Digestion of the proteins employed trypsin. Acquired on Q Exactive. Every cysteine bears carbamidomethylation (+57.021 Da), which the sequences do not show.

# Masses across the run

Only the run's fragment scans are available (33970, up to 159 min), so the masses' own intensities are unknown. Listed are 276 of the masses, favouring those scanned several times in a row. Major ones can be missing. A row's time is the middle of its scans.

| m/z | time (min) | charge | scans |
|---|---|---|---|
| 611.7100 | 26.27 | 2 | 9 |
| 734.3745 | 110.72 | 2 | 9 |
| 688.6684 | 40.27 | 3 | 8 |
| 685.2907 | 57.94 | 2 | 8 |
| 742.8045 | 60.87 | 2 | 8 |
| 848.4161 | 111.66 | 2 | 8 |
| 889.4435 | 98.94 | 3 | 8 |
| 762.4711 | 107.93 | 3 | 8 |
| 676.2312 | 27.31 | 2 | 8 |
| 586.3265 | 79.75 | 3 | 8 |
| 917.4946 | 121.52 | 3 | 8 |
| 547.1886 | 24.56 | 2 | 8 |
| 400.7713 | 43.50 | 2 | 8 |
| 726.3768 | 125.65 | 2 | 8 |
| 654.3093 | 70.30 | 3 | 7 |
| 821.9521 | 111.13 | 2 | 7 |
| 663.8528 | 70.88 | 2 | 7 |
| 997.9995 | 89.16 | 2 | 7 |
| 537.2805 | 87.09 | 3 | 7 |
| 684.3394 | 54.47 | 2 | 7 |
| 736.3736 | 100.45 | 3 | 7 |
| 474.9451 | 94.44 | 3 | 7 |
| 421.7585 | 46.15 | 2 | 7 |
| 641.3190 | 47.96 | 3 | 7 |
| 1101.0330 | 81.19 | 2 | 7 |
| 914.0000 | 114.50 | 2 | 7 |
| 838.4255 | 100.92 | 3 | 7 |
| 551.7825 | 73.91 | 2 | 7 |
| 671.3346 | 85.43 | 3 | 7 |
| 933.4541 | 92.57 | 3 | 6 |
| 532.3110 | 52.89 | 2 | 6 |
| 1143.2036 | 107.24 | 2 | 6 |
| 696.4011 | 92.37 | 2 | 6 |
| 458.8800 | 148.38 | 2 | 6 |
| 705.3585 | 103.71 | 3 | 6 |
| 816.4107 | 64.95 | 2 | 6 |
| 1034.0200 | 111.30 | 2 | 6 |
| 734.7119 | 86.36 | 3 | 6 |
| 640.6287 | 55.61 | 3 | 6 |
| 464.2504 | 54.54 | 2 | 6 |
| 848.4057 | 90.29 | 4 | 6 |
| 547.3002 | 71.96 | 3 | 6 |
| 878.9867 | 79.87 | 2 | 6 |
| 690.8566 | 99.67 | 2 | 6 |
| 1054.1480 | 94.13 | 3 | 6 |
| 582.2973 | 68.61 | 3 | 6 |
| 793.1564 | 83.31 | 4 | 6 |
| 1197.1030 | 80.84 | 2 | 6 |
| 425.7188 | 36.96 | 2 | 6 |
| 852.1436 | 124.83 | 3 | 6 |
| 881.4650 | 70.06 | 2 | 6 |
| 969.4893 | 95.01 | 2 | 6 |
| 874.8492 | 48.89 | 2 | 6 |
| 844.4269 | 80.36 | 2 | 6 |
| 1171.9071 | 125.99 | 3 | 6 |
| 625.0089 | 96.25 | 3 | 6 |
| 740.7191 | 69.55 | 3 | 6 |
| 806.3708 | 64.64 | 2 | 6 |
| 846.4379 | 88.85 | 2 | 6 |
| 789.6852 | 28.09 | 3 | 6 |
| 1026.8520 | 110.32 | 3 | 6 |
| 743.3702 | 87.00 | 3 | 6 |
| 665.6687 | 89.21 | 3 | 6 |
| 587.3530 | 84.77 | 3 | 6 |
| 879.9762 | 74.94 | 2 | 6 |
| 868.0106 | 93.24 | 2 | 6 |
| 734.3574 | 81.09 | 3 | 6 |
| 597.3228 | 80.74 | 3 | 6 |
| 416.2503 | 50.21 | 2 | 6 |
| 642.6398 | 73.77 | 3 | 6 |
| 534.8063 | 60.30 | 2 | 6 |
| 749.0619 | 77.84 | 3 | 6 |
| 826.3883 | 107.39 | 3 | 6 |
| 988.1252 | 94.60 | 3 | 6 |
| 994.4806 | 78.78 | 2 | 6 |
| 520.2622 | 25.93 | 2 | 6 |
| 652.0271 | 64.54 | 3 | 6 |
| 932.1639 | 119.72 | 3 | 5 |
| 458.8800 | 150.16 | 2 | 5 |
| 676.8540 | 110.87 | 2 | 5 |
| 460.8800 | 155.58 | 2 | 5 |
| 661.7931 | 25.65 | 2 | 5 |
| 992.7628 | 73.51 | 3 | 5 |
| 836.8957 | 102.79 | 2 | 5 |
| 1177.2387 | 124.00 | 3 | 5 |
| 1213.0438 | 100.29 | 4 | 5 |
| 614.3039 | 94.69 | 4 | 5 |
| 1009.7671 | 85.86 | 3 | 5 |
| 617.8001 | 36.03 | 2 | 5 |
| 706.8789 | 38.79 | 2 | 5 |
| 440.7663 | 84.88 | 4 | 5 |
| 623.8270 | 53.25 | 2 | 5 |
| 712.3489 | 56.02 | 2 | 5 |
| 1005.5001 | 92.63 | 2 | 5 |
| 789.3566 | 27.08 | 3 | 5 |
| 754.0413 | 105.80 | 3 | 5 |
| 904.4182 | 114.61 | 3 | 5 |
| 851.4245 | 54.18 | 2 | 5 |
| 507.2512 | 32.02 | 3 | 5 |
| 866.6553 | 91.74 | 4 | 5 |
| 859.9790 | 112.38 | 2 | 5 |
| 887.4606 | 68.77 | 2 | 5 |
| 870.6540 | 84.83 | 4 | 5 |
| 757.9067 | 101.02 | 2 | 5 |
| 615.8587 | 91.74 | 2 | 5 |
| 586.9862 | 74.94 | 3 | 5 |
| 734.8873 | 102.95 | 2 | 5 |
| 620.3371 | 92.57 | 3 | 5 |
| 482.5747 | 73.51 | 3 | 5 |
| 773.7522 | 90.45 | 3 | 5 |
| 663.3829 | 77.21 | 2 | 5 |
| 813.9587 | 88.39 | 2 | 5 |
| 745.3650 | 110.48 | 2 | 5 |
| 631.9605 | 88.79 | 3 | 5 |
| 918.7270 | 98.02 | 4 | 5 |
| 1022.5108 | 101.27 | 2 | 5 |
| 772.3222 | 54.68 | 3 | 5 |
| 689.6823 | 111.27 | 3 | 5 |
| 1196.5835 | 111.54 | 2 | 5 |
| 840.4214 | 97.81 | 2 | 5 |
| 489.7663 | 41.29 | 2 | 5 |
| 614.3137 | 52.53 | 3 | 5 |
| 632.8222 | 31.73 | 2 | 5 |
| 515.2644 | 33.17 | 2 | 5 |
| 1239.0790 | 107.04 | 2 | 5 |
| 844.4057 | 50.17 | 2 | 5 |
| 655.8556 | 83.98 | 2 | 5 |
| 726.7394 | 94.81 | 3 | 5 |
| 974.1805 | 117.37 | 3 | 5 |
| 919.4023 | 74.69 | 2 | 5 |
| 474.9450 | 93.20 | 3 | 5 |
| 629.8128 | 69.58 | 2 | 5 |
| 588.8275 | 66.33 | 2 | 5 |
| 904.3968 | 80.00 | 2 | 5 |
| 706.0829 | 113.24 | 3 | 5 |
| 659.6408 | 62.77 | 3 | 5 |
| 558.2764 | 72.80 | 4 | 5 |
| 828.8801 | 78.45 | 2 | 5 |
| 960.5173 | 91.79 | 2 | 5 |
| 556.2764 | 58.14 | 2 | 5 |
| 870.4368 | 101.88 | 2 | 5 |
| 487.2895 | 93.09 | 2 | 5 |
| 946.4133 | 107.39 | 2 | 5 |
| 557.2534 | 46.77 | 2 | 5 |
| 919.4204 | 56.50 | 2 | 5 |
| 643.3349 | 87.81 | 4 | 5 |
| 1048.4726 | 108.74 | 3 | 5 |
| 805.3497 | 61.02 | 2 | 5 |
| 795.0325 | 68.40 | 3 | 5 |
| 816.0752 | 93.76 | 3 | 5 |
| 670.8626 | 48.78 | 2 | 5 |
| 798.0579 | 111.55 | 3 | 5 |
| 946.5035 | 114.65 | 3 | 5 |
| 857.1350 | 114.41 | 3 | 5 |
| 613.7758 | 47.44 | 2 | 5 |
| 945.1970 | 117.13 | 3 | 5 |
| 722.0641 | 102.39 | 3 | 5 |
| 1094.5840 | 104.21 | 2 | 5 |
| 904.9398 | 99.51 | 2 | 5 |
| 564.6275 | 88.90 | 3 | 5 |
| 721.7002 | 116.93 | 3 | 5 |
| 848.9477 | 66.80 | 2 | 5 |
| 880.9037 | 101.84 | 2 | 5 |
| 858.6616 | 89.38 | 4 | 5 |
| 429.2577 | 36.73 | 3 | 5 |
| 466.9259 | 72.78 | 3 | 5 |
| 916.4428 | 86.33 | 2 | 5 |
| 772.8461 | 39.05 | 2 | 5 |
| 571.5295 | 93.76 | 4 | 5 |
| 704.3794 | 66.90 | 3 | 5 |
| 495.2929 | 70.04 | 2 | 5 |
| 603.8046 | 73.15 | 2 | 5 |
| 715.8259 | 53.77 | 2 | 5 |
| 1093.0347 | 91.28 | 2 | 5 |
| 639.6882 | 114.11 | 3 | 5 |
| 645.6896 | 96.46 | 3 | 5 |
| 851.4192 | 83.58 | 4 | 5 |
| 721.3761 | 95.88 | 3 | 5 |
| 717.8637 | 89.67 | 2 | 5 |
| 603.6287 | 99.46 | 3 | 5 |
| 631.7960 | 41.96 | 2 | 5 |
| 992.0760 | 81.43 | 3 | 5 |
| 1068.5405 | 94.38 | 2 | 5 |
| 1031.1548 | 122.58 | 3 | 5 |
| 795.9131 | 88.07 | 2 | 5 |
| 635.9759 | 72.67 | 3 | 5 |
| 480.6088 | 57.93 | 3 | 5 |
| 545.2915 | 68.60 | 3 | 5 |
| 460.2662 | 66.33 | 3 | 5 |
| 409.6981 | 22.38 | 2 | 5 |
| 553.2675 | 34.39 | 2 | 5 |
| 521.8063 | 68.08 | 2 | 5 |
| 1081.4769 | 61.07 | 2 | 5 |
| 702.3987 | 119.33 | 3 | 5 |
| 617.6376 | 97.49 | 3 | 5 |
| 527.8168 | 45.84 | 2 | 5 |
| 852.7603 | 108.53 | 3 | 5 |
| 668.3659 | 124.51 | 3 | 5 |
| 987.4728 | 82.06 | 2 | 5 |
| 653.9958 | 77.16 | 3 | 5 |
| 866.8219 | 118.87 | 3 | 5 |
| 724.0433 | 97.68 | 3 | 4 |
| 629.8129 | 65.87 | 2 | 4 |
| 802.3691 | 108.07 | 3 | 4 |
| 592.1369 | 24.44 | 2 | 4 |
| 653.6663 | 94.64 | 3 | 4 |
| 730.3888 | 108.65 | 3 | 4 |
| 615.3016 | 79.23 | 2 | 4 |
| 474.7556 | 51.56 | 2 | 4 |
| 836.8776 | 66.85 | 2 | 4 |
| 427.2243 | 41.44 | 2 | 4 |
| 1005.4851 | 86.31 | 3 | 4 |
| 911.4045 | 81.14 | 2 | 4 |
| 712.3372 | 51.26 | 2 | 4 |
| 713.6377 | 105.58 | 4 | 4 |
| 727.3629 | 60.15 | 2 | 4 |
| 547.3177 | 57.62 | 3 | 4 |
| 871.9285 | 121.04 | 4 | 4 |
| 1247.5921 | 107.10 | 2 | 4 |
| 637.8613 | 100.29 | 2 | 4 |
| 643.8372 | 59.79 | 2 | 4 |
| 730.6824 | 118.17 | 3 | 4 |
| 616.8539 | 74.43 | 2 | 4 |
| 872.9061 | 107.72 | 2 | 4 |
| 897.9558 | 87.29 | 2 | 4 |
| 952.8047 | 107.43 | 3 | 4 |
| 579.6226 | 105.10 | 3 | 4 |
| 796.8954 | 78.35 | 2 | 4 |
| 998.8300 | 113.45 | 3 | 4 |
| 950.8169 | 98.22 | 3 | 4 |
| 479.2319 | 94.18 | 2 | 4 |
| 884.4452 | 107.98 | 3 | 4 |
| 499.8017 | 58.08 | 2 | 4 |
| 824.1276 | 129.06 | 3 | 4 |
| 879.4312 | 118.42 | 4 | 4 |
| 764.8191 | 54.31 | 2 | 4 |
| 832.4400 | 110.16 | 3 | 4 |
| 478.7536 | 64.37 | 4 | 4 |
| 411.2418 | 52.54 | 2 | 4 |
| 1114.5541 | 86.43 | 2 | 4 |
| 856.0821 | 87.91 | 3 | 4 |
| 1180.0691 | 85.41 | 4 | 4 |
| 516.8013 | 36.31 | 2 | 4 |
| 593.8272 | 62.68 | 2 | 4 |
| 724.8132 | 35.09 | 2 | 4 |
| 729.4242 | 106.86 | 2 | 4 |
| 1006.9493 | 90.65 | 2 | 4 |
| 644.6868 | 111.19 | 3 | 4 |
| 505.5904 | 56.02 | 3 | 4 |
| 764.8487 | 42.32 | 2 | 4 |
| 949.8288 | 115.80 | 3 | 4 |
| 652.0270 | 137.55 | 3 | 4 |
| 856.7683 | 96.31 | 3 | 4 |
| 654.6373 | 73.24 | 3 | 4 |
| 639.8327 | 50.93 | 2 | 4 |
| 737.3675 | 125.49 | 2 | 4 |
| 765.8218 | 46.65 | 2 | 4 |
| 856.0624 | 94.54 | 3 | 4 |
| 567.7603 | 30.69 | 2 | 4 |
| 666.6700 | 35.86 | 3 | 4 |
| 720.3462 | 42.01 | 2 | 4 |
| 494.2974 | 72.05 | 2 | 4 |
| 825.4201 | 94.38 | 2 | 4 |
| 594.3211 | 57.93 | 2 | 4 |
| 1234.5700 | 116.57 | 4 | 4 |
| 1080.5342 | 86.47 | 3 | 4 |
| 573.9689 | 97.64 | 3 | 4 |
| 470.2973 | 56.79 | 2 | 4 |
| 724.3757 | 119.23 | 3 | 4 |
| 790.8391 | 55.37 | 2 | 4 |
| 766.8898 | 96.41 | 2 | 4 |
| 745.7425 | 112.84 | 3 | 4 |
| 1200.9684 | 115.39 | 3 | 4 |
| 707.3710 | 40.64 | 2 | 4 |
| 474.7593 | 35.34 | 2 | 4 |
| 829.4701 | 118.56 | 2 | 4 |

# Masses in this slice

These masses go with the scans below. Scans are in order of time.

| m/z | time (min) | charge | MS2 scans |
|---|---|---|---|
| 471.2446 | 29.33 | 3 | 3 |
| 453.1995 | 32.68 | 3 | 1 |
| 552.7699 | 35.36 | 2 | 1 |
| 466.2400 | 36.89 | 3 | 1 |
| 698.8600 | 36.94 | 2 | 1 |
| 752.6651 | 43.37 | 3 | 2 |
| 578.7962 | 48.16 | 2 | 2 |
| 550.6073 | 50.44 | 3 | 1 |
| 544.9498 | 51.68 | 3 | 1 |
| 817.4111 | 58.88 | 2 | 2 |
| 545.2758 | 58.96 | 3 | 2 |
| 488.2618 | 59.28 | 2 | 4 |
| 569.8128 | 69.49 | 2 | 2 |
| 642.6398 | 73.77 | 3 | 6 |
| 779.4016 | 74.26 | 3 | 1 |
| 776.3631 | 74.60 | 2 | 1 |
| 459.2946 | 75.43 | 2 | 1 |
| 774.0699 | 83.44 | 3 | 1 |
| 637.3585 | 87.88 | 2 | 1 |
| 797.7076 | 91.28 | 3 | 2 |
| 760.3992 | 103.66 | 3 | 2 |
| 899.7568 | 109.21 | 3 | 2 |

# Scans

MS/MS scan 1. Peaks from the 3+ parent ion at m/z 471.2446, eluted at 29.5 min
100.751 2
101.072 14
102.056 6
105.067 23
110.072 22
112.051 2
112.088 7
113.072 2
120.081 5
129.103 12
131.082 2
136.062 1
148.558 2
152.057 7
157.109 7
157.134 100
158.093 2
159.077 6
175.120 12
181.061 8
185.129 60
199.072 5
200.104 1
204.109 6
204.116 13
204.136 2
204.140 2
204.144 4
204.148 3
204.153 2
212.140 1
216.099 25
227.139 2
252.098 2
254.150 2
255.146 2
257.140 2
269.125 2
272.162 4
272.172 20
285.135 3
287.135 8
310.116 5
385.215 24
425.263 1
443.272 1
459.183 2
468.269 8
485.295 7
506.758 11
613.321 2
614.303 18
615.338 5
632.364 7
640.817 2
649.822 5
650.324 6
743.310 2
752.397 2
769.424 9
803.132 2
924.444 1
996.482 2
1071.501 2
Matches: {"LASQAGDHFGRPR": "99%"}
Interpreted peaks: 175.120 y1, 272.172 y2, 485.295 y4, 632.364 y5, 769.424 y6, 385.215 y6^2, 506.758 y9^2, 614.303 y11^2, 649.822 y12^2, 185.129 b2, 272.162 b3, 157.109 y1-18, 158.093 y1-17, 255.146 y2-17, 468.269 y4-17, 615.338 y5-17, 752.397 y6-17, 924.444 y8-17, 640.817 y12-18^2, 254.150 b3-18, 157.134 a2, 131.082 int AS-28, 159.077 int AS, 200.104 int QA, 216.099 int SQ, 257.140 int HF-28, 269.125 int ASQ-18, 285.135 int HF, 287.135 int ASQ, 310.116 int GDH, 101.072 Imm-Q, 110.072 Imm-H, 112.088 Imm-R-17, 120.081 Imm-F, 650.324 y12^2 iso1

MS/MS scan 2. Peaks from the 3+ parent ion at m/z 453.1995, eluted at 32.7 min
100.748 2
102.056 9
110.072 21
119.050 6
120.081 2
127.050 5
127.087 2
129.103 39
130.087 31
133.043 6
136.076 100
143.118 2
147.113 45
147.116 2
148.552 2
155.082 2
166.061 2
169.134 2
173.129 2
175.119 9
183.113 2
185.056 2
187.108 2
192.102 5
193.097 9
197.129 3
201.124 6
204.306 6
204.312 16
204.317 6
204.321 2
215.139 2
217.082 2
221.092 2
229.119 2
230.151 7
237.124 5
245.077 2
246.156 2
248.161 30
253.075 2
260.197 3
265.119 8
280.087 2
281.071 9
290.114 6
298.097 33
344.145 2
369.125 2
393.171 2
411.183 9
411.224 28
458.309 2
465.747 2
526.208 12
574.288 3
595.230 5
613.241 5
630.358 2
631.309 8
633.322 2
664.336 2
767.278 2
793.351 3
Matches: {"CHLDSNGYYTK": "99%"}
Interpreted peaks: 147.113 y1, 248.161 y2, 411.224 y3, 574.288 y4, 631.309 y5, 298.097 b2, 411.183 b3, 526.208 b4, 613.241 b5, 129.103 y1-18, 130.087 y1-17, 230.151 y2-18, 280.087 b2-18, 393.171 b3-18, 595.230 b5-18, 767.278 b7-17, 133.043 a1, 193.097 int GY-28, 201.124 int LD-28, 221.092 int GY, 229.119 int LD, 237.124 int YT-28, 265.119 int YT, 110.072 Imm-H, 136.076 Imm-Y

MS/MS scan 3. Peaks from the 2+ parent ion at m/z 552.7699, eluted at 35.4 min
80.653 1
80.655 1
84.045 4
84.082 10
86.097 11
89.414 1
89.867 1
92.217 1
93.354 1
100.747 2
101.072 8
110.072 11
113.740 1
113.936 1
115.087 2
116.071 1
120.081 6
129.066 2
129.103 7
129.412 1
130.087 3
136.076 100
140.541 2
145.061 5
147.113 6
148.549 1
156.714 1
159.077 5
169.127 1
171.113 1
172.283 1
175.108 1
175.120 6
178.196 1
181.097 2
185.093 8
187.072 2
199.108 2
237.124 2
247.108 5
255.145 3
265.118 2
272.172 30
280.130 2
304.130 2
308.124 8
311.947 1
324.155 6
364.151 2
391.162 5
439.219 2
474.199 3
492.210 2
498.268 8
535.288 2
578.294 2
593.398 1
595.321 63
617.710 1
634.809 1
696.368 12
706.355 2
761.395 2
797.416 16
Matches: {"SGYTTPPEPR": "99%"}
Interpreted peaks: 175.120 y1, 272.172 y2, 498.268 y4, 595.321 y5, 696.368 y6, 797.416 y7, 145.061 b2, 308.124 b3, 255.145 y2-17, 578.294 y5-17, 391.162 b4-18, 492.210 b5-18, 280.130 a3, 171.113 int TP-28, 181.097 int TP-18, 199.108 int TP, 237.124 int YT-28, 247.108 int YT-18, 265.118 int YT, 324.155 int PPE, 84.045 Imm-E-18, 136.076 Imm-Y

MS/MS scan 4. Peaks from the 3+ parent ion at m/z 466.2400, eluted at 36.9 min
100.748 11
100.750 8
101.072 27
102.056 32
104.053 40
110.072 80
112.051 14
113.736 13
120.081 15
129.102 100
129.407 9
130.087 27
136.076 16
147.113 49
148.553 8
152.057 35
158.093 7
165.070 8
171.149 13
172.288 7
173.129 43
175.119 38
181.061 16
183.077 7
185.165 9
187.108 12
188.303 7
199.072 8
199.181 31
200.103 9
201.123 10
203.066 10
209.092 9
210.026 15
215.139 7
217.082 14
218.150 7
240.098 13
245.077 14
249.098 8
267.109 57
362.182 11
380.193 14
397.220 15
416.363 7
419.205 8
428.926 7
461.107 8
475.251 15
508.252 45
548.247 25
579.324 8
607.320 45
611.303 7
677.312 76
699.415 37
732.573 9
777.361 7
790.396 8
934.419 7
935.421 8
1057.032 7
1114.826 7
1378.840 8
Matches: {"HEIQVISDEQAK": "99%"}
Interpreted peaks: 147.113 y1, 218.150 y2, 475.251 y4, 677.312 y6, 790.396 y7, 267.109 b2, 380.193 b3, 508.252 b4, 607.320 b5, 129.102 y1-18, 130.087 y1-17, 201.123 y2-17, 249.098 b2-18, 362.182 b3-18, 579.324 a5, 101.072 Imm-Q, 102.056 Imm-E, 110.072 Imm-H

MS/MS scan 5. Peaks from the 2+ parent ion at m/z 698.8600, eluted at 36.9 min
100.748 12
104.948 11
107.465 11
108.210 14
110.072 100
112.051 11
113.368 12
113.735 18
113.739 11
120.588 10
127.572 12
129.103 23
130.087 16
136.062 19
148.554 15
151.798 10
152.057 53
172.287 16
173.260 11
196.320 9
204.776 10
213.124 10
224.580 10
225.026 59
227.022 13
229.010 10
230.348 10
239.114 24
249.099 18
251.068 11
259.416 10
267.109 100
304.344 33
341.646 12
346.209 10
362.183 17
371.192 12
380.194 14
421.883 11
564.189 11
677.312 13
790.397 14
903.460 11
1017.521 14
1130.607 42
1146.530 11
Same neutral mass as scan 4, at another charge and at about the same time. Shared peaks include that scan's b2, b3, y6 and y7.
Matches: {"HEIQVISDEQAK": "90%"}
Interpreted peaks: 346.209 y3, 677.312 y6, 790.397 y7, 1017.521 y9, 1130.607 y10, 267.109 b2, 380.194 b3, 129.103 y1-18, 130.087 y1-17, 249.099 b2-18, 362.183 b3-18, 239.114 a2, 371.192 int EIQ, 110.072 Imm-H

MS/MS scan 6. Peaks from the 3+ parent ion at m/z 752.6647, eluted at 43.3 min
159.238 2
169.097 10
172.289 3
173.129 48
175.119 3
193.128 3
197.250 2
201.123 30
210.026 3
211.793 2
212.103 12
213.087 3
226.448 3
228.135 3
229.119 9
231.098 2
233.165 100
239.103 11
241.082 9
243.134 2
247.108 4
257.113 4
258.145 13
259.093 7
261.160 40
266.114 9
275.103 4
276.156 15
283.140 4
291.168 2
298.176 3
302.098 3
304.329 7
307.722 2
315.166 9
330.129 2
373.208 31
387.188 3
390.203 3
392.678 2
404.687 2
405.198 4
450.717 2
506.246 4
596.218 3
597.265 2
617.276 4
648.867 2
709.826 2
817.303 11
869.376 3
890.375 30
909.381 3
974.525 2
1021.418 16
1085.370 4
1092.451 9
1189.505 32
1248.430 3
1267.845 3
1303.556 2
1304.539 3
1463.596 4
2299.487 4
Matches: {"FLEEADDEASEREQTTEEK": "90%"}
Interpreted peaks: 276.156 y2, 405.198 y3, 506.246 y4, 869.376 y15^2, 261.160 b2, 390.203 b3, 258.145 y2-18, 387.188 y3-18, 709.826 y12-18^2, 233.165 a2, 302.098 int ADD, 330.129 int EEA

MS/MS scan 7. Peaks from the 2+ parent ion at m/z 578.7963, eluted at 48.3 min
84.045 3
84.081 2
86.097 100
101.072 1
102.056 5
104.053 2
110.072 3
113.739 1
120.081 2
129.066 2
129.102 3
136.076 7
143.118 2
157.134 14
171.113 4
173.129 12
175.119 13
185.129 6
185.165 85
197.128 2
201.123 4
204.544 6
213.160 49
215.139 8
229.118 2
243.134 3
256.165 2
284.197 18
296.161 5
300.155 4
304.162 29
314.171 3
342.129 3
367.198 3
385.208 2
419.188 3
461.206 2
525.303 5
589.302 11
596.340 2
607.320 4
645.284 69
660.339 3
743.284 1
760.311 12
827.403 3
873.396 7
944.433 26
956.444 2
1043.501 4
Matches: {"IVAIDPEDER": "99%"}
Interpreted peaks: 175.119 y1, 304.162 y2, 419.188 y3, 645.284 y5, 760.311 y6, 873.396 y7, 944.433 y8, 1043.501 y9, 213.160 b2, 284.197 b3, 743.284 y6-17, 185.165 a2, 143.118 int VA-28, 157.134 int AI-28, 171.113 int VA, 185.129 int AI, 201.123 int ID-28, 229.118 int ID, 300.155 int AID, 342.129 int DPE, 84.045 Imm-E-18, 86.097 Imm-L/I, 102.056 Imm-E

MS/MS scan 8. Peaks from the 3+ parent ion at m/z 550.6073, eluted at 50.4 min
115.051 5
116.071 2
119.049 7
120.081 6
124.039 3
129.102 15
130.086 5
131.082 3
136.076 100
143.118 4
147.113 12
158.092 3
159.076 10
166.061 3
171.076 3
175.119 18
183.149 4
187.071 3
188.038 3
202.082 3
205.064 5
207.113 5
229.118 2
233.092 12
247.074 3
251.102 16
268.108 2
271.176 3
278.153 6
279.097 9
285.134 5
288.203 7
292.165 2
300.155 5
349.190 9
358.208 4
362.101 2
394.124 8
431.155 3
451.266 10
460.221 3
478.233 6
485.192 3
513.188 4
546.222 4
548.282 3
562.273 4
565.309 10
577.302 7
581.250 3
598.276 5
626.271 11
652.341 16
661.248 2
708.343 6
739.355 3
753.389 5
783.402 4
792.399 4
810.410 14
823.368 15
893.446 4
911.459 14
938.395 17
Matches: {"GGNM(ox)HLITGTSNYLR": "99%"}
Interpreted peaks: 175.119 y1, 288.203 y2, 451.266 y3, 565.309 y4, 652.341 y5, 753.389 y6, 810.410 y7, 911.459 y8, 115.051 b2, 513.188 b5, 626.271 b6, 739.355 b7, 158.092 y1-17, 271.176 y2-17, 548.282 y4-17, 792.399 y7-18, 893.446 y8-18, 562.273 b6-64, 485.192 a5, 598.276 a6, 131.082 int TG-28, 159.076 int TG, 202.082 int SN, 136.076 Imm-Y
Probably co-isolated: YDDMVEAMK/2 at m/z 551.23, with 147.113 y1, 278.153 y2, 279.097 b2, 349.190 y3, 394.124 b3, 478.233 y4, 577.302 y5, 708.343 y6, 823.368 y7, 938.395 y8

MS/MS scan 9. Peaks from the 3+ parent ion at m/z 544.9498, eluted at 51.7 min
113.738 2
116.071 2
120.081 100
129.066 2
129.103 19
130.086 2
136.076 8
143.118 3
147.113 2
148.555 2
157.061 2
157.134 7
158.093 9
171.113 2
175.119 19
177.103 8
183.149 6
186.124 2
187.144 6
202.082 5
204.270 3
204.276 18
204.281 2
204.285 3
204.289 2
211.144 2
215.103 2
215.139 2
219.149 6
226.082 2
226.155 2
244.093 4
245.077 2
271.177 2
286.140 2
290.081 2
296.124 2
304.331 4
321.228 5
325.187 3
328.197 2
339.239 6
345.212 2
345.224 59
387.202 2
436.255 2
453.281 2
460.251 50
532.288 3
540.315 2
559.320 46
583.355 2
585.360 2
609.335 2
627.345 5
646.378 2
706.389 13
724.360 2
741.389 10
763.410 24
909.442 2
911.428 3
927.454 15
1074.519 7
Matches: {"KPINSSNEGFVDGLR": "99%"}
Interpreted peaks: 175.119 y1, 345.224 y3, 460.251 y4, 559.320 y5, 706.389 y6, 763.410 y7, 226.155 b2, 339.239 b3, 453.281 b4, 540.315 b5, 627.345 b6, 741.389 b7, 927.454 b9, 1074.519 b10, 158.093 y1-17, 271.177 y2-17, 328.197 y3-17, 321.228 b3-18, 436.255 b4-17, 609.335 b6-18, 724.360 b7-17, 909.442 b9-18, 143.118 int GL-28, 171.113 int GL, 183.149 int PI-28, 202.082 int NS, 211.144 int PI, 215.103 int VD, 226.082 int NE-18, 244.093 int NE, 286.140 int DGL, 325.187 int PIN, 120.081 Imm-F

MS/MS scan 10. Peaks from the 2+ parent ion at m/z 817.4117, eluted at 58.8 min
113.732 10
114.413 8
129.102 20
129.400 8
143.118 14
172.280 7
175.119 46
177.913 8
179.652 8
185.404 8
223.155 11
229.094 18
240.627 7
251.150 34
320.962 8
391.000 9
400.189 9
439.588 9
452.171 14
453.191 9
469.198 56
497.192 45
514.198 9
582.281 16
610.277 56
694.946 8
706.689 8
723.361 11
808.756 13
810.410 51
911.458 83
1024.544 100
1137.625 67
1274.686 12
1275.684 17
Against scan 8, this peptide measures about 15.99 Da lighter. Recurring here: that scan's y1, y7 and y8. Moved by the same mass: scan 8's b5 to 497.192, b6 to 610.277, b7 to 723.361.
Matches: {"GGNMHLITGTSNYLR": "99%"}
Interpreted peaks: 175.119 y1, 810.410 y7, 911.458 y8, 1024.544 y9, 1137.625 y10, 1274.686 y11, 229.094 b3, 497.192 b5, 610.277 b6, 723.361 b7, 469.198 a5, 582.281 a6, 223.155 int HL-28, 251.150 int HL, 1275.684 y11 iso1

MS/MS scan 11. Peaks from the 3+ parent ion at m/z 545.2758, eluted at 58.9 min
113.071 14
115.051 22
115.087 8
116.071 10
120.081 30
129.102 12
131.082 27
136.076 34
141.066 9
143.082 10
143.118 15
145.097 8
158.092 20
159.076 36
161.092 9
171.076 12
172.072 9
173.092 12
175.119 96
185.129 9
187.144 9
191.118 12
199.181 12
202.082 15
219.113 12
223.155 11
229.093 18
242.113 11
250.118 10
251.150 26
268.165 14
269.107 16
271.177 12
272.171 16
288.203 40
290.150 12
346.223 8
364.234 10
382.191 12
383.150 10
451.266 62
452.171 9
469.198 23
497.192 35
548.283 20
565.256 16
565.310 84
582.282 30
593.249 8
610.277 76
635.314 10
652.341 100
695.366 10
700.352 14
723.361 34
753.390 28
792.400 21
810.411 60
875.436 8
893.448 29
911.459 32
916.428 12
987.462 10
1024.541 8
The same neutral mass as scan 10, at another charge and at about the same time. Shared peaks include that scan's b3, b5, b6, b7, y1, y7, y8 and y9.
Matches: {"GGNMHLITGTSNYLR": "99%"}
Interpreted peaks: 175.119 y1, 288.203 y2, 451.266 y3, 565.310 y4, 652.341 y5, 753.390 y6, 810.411 y7, 911.459 y8, 1024.541 y9, 115.051 b2, 229.093 b3, 497.192 b5, 610.277 b6, 723.361 b7, 158.092 y1-17, 271.177 y2-17, 548.283 y4-17, 635.314 y5-17, 792.400 y7-18, 893.448 y8-18, 593.249 b6-17, 469.198 a5, 582.282 a6, 695.366 a7, 131.082 int TG-28, 141.066 int TG-18, 159.076 int TG, 172.072 int GN, 202.082 int SN, 223.155 int HL-28, 251.150 int HL, 269.107 int MH, 364.234 int HLI, 382.191 int MHL, 383.150 int NMH, 136.076 Imm-Y

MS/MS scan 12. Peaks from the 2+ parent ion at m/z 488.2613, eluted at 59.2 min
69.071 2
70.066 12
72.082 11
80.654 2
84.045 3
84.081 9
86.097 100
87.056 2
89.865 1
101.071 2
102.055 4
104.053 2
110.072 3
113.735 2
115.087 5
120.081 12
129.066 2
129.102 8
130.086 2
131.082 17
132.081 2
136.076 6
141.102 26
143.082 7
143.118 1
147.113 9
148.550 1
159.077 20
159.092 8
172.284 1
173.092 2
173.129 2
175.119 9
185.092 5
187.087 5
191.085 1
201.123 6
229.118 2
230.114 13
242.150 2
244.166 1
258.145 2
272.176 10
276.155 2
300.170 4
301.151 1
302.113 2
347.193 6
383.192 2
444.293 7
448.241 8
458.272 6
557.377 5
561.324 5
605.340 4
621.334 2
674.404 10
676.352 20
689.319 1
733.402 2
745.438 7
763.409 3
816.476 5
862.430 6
Matches: {"IWDITAEK": "99%"}
Interpreted peaks: 147.113 y1, 276.155 y2, 347.193 y3, 448.241 y4, 561.324 y5, 676.352 y6, 862.430 y7, 300.170 b2, 129.102 y1-18, 130.086 y1-17, 258.145 y2-18, 272.176 a2, 173.092 int TA, 201.123 int DI-28, 229.118 int DI, 302.113 int WD, 84.045 Imm-E-18, 84.081 Imm-K-17, 86.097 Imm-L/I, 102.055 Imm-E, 159.092 Imm-W
Probably co-isolated: AGLQFPVSR/2 at m/z 487.77, with 129.066 b2, 175.119 y1, 242.150 b3, 458.272 y4, 605.340 y5, 733.402 y6

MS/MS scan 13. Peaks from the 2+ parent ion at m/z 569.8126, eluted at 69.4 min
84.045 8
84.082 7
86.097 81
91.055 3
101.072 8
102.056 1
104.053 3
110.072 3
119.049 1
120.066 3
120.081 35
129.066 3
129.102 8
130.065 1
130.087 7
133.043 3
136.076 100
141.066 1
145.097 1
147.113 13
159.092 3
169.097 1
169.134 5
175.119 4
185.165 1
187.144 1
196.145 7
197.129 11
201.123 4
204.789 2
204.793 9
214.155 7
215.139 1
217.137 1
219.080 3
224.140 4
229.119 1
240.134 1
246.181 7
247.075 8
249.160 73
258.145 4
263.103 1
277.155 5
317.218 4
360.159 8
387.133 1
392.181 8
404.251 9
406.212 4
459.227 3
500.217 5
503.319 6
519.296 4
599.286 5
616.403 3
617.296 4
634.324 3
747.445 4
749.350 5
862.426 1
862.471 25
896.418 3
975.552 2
Matches: {"YIDMIVSAVK": "99%"}
Interpreted peaks: 147.113 y1, 246.181 y2, 317.218 y3, 404.251 y4, 503.319 y5, 616.403 y6, 747.445 y7, 862.471 y8, 975.552 y9, 277.155 b2, 392.181 b3, 129.102 y1-18, 130.087 y1-17, 249.160 a2, 201.123 int ID-28, 219.080 int DM-28, 229.119 int ID, 240.134 int VSA-18, 247.075 int DM, 258.145 int VSA, 360.159 int IDM, 459.227 int DMIV, 84.082 Imm-K-17, 86.097 Imm-L/I, 104.053 Imm-M, 136.076 Imm-Y
Probably co-isolated: QLFDDLCVK/2 at m/z 569.28, with 406.212 y3, 519.296 y4, 634.324 y5, 749.350 y6, 896.418 y7

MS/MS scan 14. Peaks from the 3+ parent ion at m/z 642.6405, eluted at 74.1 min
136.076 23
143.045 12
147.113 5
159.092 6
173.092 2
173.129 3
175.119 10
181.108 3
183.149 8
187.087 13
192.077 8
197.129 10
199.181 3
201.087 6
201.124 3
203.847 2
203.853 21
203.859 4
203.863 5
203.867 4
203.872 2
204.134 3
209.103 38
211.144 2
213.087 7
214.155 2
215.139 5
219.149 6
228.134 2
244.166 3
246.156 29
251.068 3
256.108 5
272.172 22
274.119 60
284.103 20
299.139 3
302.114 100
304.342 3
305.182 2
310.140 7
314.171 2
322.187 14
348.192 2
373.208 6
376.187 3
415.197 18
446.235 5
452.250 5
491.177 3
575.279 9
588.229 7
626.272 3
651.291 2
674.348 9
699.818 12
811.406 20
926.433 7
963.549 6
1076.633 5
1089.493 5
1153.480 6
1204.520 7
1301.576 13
Matches: {"DWIIPPDYDHVEAEAR": "99%"}
Interpreted peaks: 175.119 y1, 246.156 y2, 446.235 y4, 575.279 y5, 674.348 y6, 811.406 y7, 926.433 y8, 1089.493 y9, 1204.520 y10, 1301.576 y11, 651.291 y11^2, 699.818 y12^2, 302.114 b2, 415.197 b3, 284.103 b2-18, 274.119 a2, 173.092 int EA-28, 183.149 int IP-28, 201.087 int EA, 211.144 int IP, 213.087 int PD, 310.140 int PPD, 491.177 int PDYD, 588.229 int PPDYD, 136.076 Imm-Y, 159.092 Imm-W

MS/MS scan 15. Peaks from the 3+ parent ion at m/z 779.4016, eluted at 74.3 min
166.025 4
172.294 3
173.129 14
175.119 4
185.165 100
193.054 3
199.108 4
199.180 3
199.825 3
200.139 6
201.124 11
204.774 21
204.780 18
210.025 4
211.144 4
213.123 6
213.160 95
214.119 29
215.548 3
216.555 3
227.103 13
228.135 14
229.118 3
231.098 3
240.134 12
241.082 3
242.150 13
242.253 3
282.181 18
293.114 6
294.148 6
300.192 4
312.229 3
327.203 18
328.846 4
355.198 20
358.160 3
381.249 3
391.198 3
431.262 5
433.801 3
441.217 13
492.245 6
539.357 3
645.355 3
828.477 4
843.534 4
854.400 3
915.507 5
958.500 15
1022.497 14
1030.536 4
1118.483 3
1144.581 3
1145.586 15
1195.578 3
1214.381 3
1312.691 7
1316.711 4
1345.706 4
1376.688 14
Matches: {"VLVNLYEEPEKPANALDFM(ox)K": "90%"}
Interpreted peaks: 294.148 y2, 441.217 y3, 854.400 y7, 1022.497 y9, 1376.688 y12, 213.160 b2, 312.229 b3, 539.357 b5, 492.245 y4-64, 958.500 y9-64, 1312.691 y12-64, 185.165 a2, 327.203 int LVN, 355.198 int PEK, 391.198 int NLY

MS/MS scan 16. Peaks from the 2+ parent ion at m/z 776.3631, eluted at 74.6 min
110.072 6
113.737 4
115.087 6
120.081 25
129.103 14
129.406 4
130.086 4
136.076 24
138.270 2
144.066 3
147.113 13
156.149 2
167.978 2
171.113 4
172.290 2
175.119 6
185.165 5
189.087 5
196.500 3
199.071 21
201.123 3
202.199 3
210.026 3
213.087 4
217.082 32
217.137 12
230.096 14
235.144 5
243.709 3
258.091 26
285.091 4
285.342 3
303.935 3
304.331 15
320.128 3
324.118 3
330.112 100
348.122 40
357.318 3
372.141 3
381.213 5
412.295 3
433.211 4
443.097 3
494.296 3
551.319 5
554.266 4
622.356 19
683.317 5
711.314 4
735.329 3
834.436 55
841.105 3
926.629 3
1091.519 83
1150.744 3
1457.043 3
Matches: {"DTMIPCPDAGLSFK": "99%"}
Interpreted peaks: 147.113 y1, 381.213 y3, 494.296 y4, 551.319 y5, 622.356 y6, 834.436 y8, 1091.519 y10, 217.082 b2, 348.122 b3, 129.103 y1-18, 130.086 y1-17, 199.071 b2-18, 330.112 b3-18, 189.087 a2, 320.128 a3, 171.113 int GL, 201.123 int LS, 213.087 int PD, 230.096 int PC-28, 258.091 int PC, 120.081 Imm-F

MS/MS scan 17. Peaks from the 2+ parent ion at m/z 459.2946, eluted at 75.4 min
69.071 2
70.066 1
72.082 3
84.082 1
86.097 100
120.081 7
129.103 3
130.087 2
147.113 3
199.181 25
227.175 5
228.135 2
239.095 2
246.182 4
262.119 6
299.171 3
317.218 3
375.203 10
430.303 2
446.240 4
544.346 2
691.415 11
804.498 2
Matches: {"ILFNLAVK": "99%"}
Interpreted peaks: 147.113 y1, 246.182 y2, 317.218 y3, 430.303 y4, 544.346 y5, 691.415 y6, 804.498 y7, 227.175 b2, 129.103 y1-18, 130.087 y1-17, 199.181 a2, 228.135 int NL, 262.119 int FN, 299.171 int NLA, 375.203 int LFN, 446.240 int FNLA, 72.082 Imm-V, 84.082 Imm-K-17, 86.097 Imm-L/I, 120.081 Imm-F

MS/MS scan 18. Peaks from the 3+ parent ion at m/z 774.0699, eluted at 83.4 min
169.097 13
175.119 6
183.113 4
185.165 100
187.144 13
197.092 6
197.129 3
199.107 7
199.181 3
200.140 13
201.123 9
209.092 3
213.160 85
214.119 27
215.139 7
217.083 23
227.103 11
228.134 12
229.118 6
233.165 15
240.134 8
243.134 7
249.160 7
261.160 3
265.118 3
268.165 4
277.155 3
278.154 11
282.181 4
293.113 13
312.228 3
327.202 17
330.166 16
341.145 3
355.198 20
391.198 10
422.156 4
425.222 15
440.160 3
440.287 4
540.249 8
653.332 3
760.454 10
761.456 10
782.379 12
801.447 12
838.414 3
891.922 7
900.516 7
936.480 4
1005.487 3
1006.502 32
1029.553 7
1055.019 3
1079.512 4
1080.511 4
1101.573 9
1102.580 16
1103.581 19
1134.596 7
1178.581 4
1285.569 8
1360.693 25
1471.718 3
Against scan 15, the neutral mass is about 16.00 Da lighter. Shared peaks include scan 15's b2 and b3. Moved by the same mass: that scan's y2 to 278.154, y3 to 425.222, y7 to 838.414, y9 to 1006.502, y12 to 1360.693.
Matches: {"VLVNLYEEPEKPANALDFMK": "99%"}
Interpreted peaks: 278.154 y2, 425.222 y3, 540.249 y4, 653.332 y5, 838.414 y7, 1006.502 y9, 1134.596 y10, 1360.693 y12, 213.160 b2, 312.228 b3, 1471.718 y13-18, 185.165 a2, 327.202 int LVN, 355.198 int PEK, 391.198 int NLY, 422.156 int YEE, 440.287 int LVNL

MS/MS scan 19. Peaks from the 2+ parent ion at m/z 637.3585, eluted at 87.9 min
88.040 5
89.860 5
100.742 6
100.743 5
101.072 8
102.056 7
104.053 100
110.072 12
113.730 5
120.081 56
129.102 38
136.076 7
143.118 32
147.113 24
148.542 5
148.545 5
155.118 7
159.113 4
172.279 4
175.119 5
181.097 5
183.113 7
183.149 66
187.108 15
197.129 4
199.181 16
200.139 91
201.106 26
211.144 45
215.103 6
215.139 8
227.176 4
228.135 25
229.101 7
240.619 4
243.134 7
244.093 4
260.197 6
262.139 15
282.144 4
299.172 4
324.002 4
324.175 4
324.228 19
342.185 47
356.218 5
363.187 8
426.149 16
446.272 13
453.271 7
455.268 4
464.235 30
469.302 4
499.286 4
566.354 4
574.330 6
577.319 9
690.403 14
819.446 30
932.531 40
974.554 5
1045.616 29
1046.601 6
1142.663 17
Matches: {"MPLLEIITTDK": "99%"}
Interpreted peaks: 147.113 y1, 262.139 y2, 363.187 y3, 464.235 y4, 577.319 y5, 690.403 y6, 819.446 y7, 932.531 y8, 1045.616 y9, 1142.663 y10, 229.101 b2, 342.185 b3, 455.268 b4, 129.102 y1-18, 324.175 b3-18, 201.106 a2, 324.228 int PLL, 356.218 int LLE, 453.271 int PLLE, 469.302 int LLEI, 566.354 int PLLEI, 88.040 Imm-D, 102.056 Imm-E, 104.053 Imm-M

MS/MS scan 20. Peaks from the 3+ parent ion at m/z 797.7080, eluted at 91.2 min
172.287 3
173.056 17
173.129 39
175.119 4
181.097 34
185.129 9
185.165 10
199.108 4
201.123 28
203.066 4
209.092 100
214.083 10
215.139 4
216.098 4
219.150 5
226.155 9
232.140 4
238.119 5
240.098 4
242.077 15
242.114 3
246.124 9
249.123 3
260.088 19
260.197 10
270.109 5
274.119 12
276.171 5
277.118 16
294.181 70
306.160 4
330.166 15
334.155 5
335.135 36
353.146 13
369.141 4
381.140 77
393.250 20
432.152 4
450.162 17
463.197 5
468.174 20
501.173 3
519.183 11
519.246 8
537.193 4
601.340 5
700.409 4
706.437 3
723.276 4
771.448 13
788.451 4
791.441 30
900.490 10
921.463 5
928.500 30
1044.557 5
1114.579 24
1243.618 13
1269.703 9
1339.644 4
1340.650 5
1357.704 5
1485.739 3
Matches: {"EPGDSSWFELEWHGNQVVFK": "90%"}
Interpreted peaks: 294.181 y2, 393.250 y3, 791.441 y7, 928.500 y8, 1114.579 y9, 1243.618 y10, 1485.739 y12, 276.171 y2-18, 209.092 b2-18, 381.140 b4-18, 468.174 b5-18, 199.108 a2, 173.056 int GD, 203.066 int DS, 242.077 int GDS-18, 246.124 int SW-28, 249.123 int FE-28, 260.088 int GDS, 270.109 int PGD, 274.119 int SW, 277.118 int FE, 306.160 int WF-28, 334.155 int WF, 463.197 int WFE, 519.246 int FELE

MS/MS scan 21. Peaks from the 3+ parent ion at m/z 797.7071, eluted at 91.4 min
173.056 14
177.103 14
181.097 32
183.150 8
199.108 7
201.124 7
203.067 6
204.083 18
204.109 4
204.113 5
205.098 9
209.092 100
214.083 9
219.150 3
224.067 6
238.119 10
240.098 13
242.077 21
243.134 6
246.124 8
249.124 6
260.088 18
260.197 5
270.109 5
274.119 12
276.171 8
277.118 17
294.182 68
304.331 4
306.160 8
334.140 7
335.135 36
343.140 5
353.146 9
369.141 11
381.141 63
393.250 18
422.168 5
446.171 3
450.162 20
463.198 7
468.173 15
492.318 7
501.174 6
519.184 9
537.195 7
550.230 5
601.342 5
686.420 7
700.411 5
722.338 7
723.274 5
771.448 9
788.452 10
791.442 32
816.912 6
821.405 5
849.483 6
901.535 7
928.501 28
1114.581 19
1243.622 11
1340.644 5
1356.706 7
The same precursor as scan 20 and at about the same time. Recurring here: scan 20's y2, y3, y7, y8, y9 and y10.
Matches: {"EPGDSSWFELEWHGNQVVFK": "90%"}
Interpreted peaks: 294.182 y2, 393.250 y3, 492.318 y4, 791.442 y7, 928.501 y8, 1114.581 y9, 1243.622 y10, 1356.706 y11, 816.912 y13^2, 722.338 y18^3, 276.171 y2-18, 209.092 b2-18, 381.141 b4-18, 468.173 b5-18, 199.108 a2, 173.056 int GD, 203.067 int DS, 242.077 int GDS-18, 243.134 int EL, 246.124 int SW-28, 249.124 int FE-28, 260.088 int GDS, 270.109 int PGD, 274.119 int SW, 277.118 int FE, 463.198 int WFE, 550.230 int SWFE

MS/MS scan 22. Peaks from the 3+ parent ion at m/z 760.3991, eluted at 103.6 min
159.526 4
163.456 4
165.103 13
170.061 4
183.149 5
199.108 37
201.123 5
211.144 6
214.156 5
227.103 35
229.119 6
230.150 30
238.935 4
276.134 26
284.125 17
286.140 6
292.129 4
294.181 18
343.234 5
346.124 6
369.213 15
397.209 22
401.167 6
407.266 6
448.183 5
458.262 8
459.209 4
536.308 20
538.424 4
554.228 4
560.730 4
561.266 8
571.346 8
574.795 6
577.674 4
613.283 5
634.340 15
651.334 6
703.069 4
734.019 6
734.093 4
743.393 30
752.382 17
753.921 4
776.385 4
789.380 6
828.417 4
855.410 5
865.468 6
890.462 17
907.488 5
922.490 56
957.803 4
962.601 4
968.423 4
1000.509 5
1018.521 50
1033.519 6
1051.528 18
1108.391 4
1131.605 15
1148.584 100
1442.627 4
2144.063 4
Matches: {"TKIDIGDFQLPEGLTDELFK": "99%"}
Interpreted peaks: 294.181 y2, 407.266 y3, 536.308 y4, 651.334 y5, 752.382 y6, 865.468 y7, 922.490 y8, 1051.528 y9, 1148.584 y10, 574.795 y10^2, 230.150 b2, 343.234 b3, 458.262 b4, 571.346 b5, 743.393 b7, 890.462 b8, 1018.521 b9, 1131.605 b10, 1033.519 y9-18, 1000.509 b9-18, 183.149 int LP-28, 199.108 int PE-28, 201.123 int ID-28, 211.144 int LP, 227.103 int PE, 229.119 int ID, 276.134 int FQ, 284.125 int PEG, 286.140 int DIG, 346.124 int TDE, 397.209 int LPEG, 401.167 int DIGD, 448.183 int GDFQ, 459.209 int LTDE, 613.283 int PEGLTD

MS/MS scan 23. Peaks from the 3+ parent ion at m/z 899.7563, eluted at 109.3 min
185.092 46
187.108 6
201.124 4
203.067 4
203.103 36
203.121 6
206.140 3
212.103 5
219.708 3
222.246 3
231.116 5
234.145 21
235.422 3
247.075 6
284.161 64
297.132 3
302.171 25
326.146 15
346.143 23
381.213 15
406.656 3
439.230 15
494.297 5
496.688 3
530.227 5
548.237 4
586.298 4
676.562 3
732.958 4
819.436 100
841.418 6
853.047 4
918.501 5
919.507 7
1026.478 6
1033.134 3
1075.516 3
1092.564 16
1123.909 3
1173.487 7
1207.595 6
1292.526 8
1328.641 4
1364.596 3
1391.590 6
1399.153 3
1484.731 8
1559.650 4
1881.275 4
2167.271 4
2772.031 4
Matches: unidentified

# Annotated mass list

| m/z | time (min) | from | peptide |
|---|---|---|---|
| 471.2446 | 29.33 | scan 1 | LASQAGDHFGRPR |
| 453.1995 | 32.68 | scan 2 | CHLDSNGYYTK |
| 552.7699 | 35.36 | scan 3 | SGYTTPPEPR |
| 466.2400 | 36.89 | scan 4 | HEIQVISDEQAK |
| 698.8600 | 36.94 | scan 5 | HEIQVISDEQAK |
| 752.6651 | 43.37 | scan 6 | FLEEADDEASEREQTTEEK |
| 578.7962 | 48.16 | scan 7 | IVAIDPEDER |
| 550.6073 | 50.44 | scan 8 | GGNM(ox)HLITGTSNYLR |
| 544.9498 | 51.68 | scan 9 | KPINSSNEGFVDGLR |
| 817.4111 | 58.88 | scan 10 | GGNMHLITGTSNYLR |
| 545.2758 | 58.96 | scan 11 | GGNMHLITGTSNYLR |
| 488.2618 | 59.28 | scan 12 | IWDITAEK |
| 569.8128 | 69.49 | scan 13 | YIDMIVSAVK |
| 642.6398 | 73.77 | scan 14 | DWIIPPDYDHVEAEAR |
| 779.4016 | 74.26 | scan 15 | VLVNLYEEPEKPANALDFM(ox)K |
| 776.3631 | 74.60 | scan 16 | DTMIPCPDAGLSFK |
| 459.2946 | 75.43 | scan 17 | ILFNLAVK |
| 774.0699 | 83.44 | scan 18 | VLVNLYEEPEKPANALDFMK |
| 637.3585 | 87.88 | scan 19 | MPLLEIITTDK |
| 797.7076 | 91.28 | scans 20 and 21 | EPGDSSWFELEWHGNQVVFK |
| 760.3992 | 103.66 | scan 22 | TKIDIGDFQLPEGLTDELFK |
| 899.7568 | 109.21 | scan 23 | unknown |